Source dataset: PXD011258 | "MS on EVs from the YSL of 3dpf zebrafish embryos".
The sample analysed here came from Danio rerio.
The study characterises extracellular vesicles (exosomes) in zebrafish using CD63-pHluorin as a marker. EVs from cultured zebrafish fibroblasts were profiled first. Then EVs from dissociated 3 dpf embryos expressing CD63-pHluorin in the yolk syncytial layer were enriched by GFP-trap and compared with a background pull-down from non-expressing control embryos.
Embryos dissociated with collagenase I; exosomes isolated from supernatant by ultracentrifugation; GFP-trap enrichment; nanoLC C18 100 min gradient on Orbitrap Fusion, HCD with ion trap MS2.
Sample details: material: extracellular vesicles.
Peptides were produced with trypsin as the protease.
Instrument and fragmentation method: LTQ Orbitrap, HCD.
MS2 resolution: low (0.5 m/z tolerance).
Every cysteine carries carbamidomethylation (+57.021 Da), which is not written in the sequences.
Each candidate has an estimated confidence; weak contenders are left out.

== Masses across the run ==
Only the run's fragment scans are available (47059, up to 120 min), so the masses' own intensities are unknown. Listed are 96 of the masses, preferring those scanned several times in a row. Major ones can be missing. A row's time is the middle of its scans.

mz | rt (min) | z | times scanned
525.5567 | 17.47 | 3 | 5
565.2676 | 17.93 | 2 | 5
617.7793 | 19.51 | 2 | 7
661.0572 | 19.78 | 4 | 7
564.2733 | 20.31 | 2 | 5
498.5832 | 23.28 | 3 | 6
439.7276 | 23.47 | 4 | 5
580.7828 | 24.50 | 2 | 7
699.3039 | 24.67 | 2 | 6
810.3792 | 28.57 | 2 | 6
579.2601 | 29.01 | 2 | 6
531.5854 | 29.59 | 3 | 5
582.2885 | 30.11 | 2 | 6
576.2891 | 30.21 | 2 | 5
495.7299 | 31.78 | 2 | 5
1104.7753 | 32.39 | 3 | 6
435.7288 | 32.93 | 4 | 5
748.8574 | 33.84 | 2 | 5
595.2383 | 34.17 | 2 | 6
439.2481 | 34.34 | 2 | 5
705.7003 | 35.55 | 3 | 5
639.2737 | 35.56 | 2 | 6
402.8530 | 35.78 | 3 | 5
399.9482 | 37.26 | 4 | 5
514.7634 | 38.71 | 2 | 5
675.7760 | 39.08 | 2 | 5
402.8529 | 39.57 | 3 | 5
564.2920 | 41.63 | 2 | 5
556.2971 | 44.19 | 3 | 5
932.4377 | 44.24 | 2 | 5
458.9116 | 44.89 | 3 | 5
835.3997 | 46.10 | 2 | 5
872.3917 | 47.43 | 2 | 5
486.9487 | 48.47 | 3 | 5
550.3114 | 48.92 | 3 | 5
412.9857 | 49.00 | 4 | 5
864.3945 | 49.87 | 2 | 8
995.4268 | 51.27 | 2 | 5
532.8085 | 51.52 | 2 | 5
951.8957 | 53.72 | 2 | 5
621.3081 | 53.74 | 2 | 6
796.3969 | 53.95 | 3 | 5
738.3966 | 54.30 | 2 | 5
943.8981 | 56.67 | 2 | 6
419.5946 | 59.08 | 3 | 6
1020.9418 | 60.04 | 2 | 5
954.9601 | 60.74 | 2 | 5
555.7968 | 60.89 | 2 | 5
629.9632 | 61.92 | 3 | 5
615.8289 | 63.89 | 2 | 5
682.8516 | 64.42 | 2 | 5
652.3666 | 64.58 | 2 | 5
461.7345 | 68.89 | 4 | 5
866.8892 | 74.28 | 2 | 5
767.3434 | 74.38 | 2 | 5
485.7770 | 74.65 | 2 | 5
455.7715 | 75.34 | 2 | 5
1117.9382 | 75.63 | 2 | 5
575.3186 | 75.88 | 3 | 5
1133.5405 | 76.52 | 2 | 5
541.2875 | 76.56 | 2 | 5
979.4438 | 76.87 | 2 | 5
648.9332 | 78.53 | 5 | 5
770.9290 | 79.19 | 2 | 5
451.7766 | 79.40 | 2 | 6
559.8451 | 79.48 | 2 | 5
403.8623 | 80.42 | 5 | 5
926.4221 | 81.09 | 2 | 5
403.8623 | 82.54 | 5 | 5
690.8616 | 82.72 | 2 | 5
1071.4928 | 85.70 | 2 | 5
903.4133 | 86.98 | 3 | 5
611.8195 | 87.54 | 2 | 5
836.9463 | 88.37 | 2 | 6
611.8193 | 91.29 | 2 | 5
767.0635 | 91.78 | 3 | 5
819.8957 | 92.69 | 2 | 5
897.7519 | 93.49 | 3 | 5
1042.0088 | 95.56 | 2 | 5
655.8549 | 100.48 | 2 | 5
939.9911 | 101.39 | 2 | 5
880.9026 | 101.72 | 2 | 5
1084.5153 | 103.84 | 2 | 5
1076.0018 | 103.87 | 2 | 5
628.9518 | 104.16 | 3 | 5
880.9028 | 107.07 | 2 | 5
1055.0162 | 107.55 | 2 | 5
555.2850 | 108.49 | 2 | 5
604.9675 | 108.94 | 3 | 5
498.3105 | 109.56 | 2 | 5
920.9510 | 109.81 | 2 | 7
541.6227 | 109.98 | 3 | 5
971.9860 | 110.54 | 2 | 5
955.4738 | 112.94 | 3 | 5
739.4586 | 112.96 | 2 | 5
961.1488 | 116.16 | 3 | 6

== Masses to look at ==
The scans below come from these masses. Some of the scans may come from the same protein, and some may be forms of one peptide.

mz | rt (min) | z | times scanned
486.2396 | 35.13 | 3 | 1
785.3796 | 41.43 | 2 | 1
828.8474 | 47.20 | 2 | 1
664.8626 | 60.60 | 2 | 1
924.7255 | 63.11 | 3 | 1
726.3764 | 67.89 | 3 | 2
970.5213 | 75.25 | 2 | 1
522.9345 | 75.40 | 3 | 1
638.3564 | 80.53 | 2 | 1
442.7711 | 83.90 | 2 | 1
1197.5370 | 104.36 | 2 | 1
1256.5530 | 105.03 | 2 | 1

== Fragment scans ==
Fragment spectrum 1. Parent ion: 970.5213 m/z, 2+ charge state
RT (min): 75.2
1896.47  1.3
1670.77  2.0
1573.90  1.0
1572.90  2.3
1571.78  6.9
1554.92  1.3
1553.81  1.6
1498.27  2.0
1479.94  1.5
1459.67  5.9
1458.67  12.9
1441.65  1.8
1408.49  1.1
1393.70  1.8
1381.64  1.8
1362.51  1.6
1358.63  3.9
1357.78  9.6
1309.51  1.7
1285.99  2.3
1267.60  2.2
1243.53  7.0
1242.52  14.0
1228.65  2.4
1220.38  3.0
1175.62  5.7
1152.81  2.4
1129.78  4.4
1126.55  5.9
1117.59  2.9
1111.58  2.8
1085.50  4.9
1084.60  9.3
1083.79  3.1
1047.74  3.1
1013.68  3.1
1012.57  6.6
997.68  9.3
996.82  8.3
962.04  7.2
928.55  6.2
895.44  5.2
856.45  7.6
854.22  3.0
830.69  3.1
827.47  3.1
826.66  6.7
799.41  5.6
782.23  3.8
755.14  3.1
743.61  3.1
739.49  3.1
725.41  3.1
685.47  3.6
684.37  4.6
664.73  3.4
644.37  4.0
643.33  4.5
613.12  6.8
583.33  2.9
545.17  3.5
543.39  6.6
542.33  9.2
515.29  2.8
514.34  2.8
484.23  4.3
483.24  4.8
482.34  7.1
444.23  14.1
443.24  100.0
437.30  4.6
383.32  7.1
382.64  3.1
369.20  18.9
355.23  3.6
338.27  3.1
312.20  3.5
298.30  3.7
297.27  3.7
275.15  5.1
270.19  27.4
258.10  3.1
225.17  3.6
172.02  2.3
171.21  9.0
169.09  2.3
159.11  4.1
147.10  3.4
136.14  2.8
Annotated peaks:
ion	m/z
y1	147.10
y2	275.15
y4	443.24
y5	542.33
y7	684.37
y8	799.41
y9	928.55
y10^2+	514.34
y11	1084.60
y13	1242.52
y14	1357.78
y15	1458.67
y16	1571.78
y17	1670.77
b2	171.21
b3	270.19
b4	369.20
b5	482.34
b6	583.33
b9	856.45
b11	1012.57
y2-NH3	258.10
y15-NH3	1441.65
y16-H2O	1553.81
b10-H2O	895.44
a13	1228.65
y4 M+1	444.23
b11 M+1	1013.68
y11 M+1	1085.50
y13 M+1	1243.53
y14 M+1	1358.63
y15 M+1	1459.67
y16-H2O M+1	1554.92
y16 M+1	1572.90
Peptide call: AVVVLTDGTGVEDAAVPAQK
Estimated confidence: 0.99

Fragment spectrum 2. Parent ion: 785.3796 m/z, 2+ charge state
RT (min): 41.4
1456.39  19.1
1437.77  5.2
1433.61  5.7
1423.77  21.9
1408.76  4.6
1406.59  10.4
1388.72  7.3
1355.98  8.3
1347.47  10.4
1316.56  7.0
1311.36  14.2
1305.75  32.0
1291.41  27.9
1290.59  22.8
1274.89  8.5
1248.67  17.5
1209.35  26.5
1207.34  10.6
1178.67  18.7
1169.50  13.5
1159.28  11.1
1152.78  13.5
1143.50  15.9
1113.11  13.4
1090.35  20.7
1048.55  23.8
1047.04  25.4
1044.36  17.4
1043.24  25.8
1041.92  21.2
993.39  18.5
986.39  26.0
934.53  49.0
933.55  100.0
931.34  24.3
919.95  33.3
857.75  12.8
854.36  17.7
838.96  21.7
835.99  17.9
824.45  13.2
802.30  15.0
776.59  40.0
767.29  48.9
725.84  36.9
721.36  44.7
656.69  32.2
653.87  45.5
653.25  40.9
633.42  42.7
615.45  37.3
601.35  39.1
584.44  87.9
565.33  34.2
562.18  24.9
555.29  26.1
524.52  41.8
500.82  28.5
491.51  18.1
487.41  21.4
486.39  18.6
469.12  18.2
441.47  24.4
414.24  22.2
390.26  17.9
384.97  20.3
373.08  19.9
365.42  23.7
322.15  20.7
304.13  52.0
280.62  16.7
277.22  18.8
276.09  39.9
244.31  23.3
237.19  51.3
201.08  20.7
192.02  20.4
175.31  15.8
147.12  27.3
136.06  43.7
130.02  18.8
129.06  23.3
Annotated peaks:
ion	m/z
y1	147.12
y4	487.41
y5	584.44
y6	721.36
y8	933.55
y9	1048.55
y11	1248.67
y12	1305.75
y12^2+	653.25
b3	322.15
b9	986.39
b13	1423.77
y1-H2O	129.06
y13-H2O	1388.72
b3-H2O	304.13
a2	237.19
a11	1169.50
y13 or b13-NH3	1406.59
precursor-H2O^2+	776.59
y8 M+1	934.53
Peptide call: YTGAEDPDHPNLIK
Estimated confidence: 0.99

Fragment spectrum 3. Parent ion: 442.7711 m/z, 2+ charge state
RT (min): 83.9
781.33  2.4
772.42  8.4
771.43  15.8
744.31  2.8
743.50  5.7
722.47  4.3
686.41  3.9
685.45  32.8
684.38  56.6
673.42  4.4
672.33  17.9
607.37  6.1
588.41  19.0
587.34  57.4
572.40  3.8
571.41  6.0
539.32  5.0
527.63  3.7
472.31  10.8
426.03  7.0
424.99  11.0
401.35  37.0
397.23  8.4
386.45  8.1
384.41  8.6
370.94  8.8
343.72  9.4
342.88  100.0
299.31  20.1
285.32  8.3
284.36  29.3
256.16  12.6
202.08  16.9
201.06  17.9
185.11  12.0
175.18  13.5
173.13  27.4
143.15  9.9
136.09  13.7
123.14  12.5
Annotated peaks:
ion	m/z
y1	175.18
y3	401.35
y4	587.34
y5	684.38
y5^2+	342.88
y6	771.43
y6^2+	386.45
b2	201.06
a2	173.13
y4 M+1	588.41
y5 M+1	685.45
y6 M+1	772.42
Peptide call: ISPWLLR
Estimated confidence: 0.85

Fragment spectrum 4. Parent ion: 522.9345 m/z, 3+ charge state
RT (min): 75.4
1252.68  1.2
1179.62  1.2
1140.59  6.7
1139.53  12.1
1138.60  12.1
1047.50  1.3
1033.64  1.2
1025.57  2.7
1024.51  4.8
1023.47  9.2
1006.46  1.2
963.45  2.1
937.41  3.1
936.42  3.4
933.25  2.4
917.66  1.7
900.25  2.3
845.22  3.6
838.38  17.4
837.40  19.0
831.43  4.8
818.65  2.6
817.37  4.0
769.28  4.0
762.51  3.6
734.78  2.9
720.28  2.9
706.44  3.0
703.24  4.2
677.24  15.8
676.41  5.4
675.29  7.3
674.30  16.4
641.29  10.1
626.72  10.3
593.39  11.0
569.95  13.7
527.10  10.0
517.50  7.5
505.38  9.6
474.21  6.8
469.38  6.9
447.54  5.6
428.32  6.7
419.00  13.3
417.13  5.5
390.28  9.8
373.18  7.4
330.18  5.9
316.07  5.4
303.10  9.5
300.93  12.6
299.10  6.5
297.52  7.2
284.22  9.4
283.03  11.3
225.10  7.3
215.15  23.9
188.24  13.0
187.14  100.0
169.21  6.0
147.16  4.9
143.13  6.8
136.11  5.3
Annotated peaks:
ion	m/z
y4	390.28
y6	674.30
y7	837.40
y7^2+	419.00
y8	936.42
y9	1023.47
y10	1138.60
y10^2+	569.95
y11^2+	626.72
y12^2+	677.24
b2	215.15
y4-NH3	373.18
a2	187.14
imm Y	136.11
y6 M+1	675.29
y9 M+1	1024.51
Peptide call: TITLDSVYFHAGSR
Estimated confidence: 0.99

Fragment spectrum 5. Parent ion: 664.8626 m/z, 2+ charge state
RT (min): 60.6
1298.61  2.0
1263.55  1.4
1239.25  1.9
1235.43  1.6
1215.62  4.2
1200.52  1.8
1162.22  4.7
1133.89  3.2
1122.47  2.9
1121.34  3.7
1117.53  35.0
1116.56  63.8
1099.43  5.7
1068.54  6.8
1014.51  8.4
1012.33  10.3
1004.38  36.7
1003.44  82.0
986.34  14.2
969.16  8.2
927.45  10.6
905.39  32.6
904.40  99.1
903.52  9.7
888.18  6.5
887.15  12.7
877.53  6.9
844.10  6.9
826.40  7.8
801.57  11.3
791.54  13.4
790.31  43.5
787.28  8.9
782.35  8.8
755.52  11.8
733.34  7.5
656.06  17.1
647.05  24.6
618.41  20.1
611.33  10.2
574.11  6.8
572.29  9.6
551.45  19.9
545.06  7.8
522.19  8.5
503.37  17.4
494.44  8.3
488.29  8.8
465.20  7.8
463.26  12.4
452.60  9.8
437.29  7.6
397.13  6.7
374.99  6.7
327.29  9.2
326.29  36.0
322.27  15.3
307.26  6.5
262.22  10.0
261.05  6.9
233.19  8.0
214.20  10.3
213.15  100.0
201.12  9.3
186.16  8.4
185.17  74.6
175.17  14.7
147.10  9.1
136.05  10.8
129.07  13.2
Annotated peaks:
ion	m/z
y1	175.17
y2	262.22
y3	374.99
y4	503.37
y5	618.41
y6	733.34
y7	790.31
y8	904.40
y8^2+	452.60
y9	1003.44
y10	1116.56
y11	1215.62
b2	213.15
b3	326.29
b8	826.40
y10-NH3	1099.43
b5-NH3	522.19
a2	185.17
a4	397.13
precursor-H2O^2+	656.06
y8 M+1	905.39
y9 M+1	1004.38
y10 M+1	1117.53
Peptide call: LVIVNGDDQLSR
Estimated confidence: 0.99

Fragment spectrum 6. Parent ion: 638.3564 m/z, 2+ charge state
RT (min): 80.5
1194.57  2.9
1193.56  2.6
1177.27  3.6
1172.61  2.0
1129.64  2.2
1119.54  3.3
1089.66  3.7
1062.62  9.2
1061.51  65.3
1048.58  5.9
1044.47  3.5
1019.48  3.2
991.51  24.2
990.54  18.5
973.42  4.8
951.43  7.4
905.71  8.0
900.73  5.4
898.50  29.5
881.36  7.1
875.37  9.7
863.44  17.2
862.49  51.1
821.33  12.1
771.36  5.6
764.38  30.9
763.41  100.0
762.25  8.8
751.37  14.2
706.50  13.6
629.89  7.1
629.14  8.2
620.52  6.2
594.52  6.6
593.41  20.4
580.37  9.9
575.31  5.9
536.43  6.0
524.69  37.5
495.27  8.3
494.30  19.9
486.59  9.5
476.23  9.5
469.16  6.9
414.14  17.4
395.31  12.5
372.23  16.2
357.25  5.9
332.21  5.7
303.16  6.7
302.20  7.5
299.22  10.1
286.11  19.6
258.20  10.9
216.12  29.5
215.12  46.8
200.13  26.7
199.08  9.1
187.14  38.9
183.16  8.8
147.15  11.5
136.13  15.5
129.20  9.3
Annotated peaks:
ion	m/z
y3	395.31
y4	494.30
y5	593.41
y6	706.50
y7	763.41
y8	862.49
y9	990.54
y10	1061.51
b2	215.12
b3	286.11
b4	414.14
b9	881.36
y4-H2O	476.23
y5-H2O	575.31
a2	187.14
a3	258.20
precursor-H2O^2+	629.14
imm Y	136.13
y5 M+1	594.52
y7 M+1	764.38
y10 M+1	1062.62
Peptide call: DVAQVGLVVYGR
Estimated confidence: 0.99

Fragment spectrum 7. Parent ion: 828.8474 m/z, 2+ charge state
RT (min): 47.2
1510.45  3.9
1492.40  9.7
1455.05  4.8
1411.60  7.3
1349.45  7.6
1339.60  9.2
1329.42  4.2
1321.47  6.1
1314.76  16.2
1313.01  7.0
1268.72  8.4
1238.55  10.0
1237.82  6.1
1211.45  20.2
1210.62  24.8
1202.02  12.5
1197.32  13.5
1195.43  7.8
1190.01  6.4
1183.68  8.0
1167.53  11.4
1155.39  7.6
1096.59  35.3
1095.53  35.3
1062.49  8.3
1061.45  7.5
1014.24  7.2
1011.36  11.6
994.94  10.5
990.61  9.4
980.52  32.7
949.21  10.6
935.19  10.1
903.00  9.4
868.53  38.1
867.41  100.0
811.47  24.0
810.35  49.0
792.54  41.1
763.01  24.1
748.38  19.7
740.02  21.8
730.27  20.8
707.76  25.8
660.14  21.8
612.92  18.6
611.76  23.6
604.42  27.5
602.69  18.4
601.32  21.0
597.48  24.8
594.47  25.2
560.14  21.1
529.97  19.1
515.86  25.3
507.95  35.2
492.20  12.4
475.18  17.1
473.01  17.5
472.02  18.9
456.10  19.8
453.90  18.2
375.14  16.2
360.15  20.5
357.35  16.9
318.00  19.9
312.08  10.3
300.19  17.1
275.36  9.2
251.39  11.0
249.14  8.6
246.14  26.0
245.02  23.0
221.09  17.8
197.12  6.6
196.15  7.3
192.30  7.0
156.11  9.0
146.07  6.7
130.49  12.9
Annotated peaks:
ion	m/z
y2	246.14
y3	375.14
y7	810.35
y8	867.41
y9	980.52
y10	1095.53
y11	1210.62
y12	1339.60
b3	318.00
b13	1411.60
b14	1510.45
y12-H2O	1321.47
y7 M+1	811.47
y8 M+1	868.53
y11 M+1	1211.45
Peptide call: SDDEDDLGGYSQEVK
Estimated confidence: 0.99

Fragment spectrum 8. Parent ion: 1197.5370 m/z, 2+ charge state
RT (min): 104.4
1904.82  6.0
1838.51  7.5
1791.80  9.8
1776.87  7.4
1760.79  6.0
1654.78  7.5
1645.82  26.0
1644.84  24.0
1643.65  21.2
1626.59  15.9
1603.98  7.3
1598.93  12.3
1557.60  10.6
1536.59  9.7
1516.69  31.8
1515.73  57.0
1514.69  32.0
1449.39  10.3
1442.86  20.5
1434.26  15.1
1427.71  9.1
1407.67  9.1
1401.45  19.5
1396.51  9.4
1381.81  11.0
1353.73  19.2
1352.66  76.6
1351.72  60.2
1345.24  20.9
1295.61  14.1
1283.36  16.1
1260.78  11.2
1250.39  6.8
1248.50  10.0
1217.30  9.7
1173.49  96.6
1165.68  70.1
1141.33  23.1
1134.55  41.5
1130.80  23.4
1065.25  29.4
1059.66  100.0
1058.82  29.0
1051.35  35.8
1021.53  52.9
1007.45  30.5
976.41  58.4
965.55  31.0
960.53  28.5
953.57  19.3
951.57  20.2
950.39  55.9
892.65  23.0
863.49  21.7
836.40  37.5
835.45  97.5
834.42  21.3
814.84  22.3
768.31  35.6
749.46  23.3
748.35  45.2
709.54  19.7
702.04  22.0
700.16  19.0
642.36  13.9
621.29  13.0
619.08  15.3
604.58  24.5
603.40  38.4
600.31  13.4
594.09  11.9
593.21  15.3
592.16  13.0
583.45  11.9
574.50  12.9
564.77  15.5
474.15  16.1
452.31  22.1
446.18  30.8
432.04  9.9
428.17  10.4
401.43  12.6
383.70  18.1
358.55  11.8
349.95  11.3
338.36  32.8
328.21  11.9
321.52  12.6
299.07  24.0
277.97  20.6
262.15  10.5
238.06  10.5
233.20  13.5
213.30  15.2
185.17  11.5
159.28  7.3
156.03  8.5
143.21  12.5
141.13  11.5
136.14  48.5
Annotated peaks:
ion	m/z
y6	748.35
y7	835.45
y8	950.39
y9	1021.53
y10	1134.55
y12	1351.72
y13	1514.69
y14	1643.65
y16	1904.82
b2	277.97
y6 M+1	749.46
y7 M+1	836.40
y8 M+1	951.57
y14 M+1	1644.84
Peptide call: YNPDNFEYGCLADSPSLLYR
Estimated confidence: 0.99

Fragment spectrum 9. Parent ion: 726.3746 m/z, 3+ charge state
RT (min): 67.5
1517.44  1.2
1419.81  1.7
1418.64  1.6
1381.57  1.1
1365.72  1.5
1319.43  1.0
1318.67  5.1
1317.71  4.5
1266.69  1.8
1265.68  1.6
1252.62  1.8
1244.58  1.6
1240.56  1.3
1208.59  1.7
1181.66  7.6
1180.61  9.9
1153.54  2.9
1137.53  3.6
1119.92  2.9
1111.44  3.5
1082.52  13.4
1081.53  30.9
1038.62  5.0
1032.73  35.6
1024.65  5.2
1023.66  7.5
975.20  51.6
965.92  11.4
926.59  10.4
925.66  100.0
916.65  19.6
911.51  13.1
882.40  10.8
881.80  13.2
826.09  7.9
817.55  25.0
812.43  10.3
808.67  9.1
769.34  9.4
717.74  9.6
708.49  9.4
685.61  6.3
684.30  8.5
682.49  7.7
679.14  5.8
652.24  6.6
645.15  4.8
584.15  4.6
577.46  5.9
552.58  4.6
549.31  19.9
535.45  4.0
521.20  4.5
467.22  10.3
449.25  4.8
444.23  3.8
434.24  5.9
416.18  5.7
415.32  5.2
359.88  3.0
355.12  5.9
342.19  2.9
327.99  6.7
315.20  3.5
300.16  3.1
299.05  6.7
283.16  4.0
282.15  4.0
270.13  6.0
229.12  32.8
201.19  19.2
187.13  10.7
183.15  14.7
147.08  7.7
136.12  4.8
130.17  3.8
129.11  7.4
Annotated peaks:
ion	m/z
y1	147.08
y4	434.24
y5	521.20
y6	684.30
y7	812.43
y8	911.51
y10	1081.53
y11	1180.61
y12	1317.71
y15^2+	817.55
y16^2+	881.80
y17^2+	925.66
y18^2+	975.20
y19^2+	1032.73
b2	229.12
b4	415.32
b6	645.15
b11	1153.54
b11^2+	577.46
b12	1266.69
b13	1365.72
y1-H2O	129.11
y4-H2O	416.18
y15-H2O^2+	808.67
y19-H2O^2+	1023.66
a2	201.19
imm Y	136.12
y10 M+1	1082.52
y11 M+1	1181.66
Peptide call: LDVSETNTHVGLVQYSSTVK
Estimated confidence: 0.99

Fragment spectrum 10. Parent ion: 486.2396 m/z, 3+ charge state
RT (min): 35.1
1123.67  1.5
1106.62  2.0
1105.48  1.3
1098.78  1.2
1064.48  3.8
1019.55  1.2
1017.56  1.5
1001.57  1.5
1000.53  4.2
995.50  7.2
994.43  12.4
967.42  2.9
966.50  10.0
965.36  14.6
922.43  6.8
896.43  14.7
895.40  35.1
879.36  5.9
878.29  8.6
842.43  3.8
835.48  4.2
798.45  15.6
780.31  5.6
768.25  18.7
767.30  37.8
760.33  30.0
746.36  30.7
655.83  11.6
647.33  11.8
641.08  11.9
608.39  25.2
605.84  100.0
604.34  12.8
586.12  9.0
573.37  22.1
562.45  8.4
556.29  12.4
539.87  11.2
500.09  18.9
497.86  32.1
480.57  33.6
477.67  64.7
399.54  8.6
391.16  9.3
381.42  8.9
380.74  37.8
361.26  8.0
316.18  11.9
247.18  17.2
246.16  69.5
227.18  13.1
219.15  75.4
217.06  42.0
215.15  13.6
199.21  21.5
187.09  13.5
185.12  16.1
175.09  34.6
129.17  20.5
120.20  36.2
Annotated peaks:
ion	m/z
y1	175.09
y2	246.16
y3	361.26
y5	604.34
y6	767.30
y7	895.40
y8	994.43
y8^2+	497.86
y9	1123.67
y9^2+	562.45
y10^2+	605.84
b3-H2O	316.18
b7-H2O	835.48
b9-H2O^2+	539.87
a2	219.15
precursor-H2O^3+	480.57
imm F	120.20
y6 M+1	768.25
y7 M+1	896.43
y8 M+1	995.50
Peptide call: FVSEVQYDKDAR
Estimated confidence: 0.99

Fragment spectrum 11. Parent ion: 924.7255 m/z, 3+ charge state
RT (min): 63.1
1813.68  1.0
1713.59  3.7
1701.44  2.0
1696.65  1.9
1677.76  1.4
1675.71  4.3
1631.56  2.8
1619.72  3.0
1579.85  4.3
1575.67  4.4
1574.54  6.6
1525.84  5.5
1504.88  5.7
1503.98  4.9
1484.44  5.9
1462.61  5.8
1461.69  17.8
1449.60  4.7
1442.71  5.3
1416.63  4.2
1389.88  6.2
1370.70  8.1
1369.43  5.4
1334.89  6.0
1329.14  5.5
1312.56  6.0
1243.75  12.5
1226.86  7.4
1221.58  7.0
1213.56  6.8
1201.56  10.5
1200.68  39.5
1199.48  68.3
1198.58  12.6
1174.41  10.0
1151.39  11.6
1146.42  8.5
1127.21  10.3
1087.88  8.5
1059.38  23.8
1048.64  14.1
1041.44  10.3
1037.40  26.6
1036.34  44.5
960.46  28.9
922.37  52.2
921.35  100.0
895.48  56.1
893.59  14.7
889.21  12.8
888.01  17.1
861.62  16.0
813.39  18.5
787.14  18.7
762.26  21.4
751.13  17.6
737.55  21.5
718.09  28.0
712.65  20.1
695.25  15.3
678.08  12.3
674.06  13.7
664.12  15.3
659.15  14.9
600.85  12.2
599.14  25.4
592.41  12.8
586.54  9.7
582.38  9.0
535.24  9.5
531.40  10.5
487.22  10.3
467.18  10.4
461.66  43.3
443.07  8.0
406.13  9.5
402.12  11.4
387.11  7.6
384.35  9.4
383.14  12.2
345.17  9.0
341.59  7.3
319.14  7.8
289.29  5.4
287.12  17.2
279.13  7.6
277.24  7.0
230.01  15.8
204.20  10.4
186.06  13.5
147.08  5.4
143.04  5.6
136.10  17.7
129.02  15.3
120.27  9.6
Annotated peaks:
ion	m/z
y1	147.08
y2	204.20
y3	319.14
y4	406.13
y5	535.24
y6	695.25
y8	921.35
y8^2+	461.66
y9	1036.34
y10	1199.48
y11	1312.56
y12	1369.43
y13	1484.44
y15	1713.59
y22^2+	1243.75
b3	287.12
b8	813.39
b9	960.46
b10	1059.38
b11	1174.41
y1-H2O	129.02
y2-H2O	186.06
b10-H2O	1041.44
imm Y	136.10
y8 M+1	922.37
y9 M+1	1037.40
y10 M+1	1200.68
Peptide call: TGKPDENAFVDNDGIYDPECESDGK
Estimated confidence: 0.99

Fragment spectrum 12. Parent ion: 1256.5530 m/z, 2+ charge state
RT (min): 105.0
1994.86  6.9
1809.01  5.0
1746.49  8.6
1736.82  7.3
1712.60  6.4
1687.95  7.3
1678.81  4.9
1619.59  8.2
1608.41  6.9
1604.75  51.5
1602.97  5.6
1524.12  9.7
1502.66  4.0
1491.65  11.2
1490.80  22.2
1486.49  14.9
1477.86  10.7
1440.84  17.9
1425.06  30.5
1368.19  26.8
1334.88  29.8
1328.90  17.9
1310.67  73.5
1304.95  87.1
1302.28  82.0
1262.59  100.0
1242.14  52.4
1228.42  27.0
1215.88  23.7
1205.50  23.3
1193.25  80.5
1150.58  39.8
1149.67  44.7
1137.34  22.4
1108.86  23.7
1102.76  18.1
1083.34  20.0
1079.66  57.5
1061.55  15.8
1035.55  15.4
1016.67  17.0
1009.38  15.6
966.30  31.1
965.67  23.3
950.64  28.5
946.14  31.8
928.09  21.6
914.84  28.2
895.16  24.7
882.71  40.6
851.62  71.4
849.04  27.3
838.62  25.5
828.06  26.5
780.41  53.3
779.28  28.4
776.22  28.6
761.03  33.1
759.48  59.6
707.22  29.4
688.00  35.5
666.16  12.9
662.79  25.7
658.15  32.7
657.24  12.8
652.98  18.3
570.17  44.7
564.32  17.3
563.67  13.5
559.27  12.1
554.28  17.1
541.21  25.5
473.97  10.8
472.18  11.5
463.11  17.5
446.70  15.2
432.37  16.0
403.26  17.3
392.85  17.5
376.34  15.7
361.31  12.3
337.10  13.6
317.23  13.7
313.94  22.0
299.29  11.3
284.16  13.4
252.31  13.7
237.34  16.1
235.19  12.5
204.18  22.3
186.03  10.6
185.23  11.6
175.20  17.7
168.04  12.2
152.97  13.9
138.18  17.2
Annotated peaks:
ion	m/z
y7	780.41
y8	851.62
y9	950.64
y11	1149.67
y12	1262.59
y14	1490.80
y15	1604.75
y23^2+	1228.42
b4	403.26
b11	1137.34
y3-H2O	317.23
y10-NH3	1061.55
b5-H2O	472.18
b6-H2O	559.27
b8-H2O	759.48
y11 M+1	1150.58
y14 M+1	1491.65
Peptide call: GDDDSSEAMNDILAQVATNTETSK
Estimated confidence: 0.90

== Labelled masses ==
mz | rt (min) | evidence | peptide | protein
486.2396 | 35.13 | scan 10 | FVSEVQYDKDAR | epcam
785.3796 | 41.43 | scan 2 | YTGAEDPDHPNLIK | frem2b
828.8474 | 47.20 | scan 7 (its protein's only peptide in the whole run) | SDDEDDLGGYSQEVK | jak1 (rests on one peptide)
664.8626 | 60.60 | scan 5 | LVIVNGDDQLSR | polr2a
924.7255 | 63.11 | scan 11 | TGKPDENAFVDNDGIYDPECESDGK | epcam
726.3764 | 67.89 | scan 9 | LDVSETNTHVGLVQYSSTVK | matn1
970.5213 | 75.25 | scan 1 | AVVVLTDGTGVEDAAVPAQK | vwa2
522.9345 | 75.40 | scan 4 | TITLDSVYFHAGSR | frem2b
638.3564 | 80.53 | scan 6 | DVAQVGLVVYGR | vwa2
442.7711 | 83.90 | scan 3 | ISPWLLR | polr2a
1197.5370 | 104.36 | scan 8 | YNPDNFEYGCLADSPSLLYR | frem2b
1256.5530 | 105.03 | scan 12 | GDDDSSEAMNDILAQVATNTETSK | ap1g1

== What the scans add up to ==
- Scans 1 and 6: 2 peptides of von Willebrand factor A domain-containing protein 2 (vwa2, A0AA70RFA5). These scans cover residues 567-578 and 636-655 of its 795 residues.
- Scans 2, 4 and 8: 3 peptides of FRAS1-related extracellular matrix 2b (frem2b, B6IDE7). These scans cover residues 2411-2424, 2475-2488 and 2881-2900 of its 3116 residues.
- Scans 3 and 5: 2 peptides of DNA-directed RNA polymerase subunit (polr2a, A0A0R4IMS9). These scans cover residues 1017-1028 and 1204-1210 of its 1965 residues.
- Scans 10 and 11: 2 peptides of Epithelial cell adhesion molecule (epcam, A0AC58H463). These scans cover residues 76-100 and 176-187 of its 303 residues.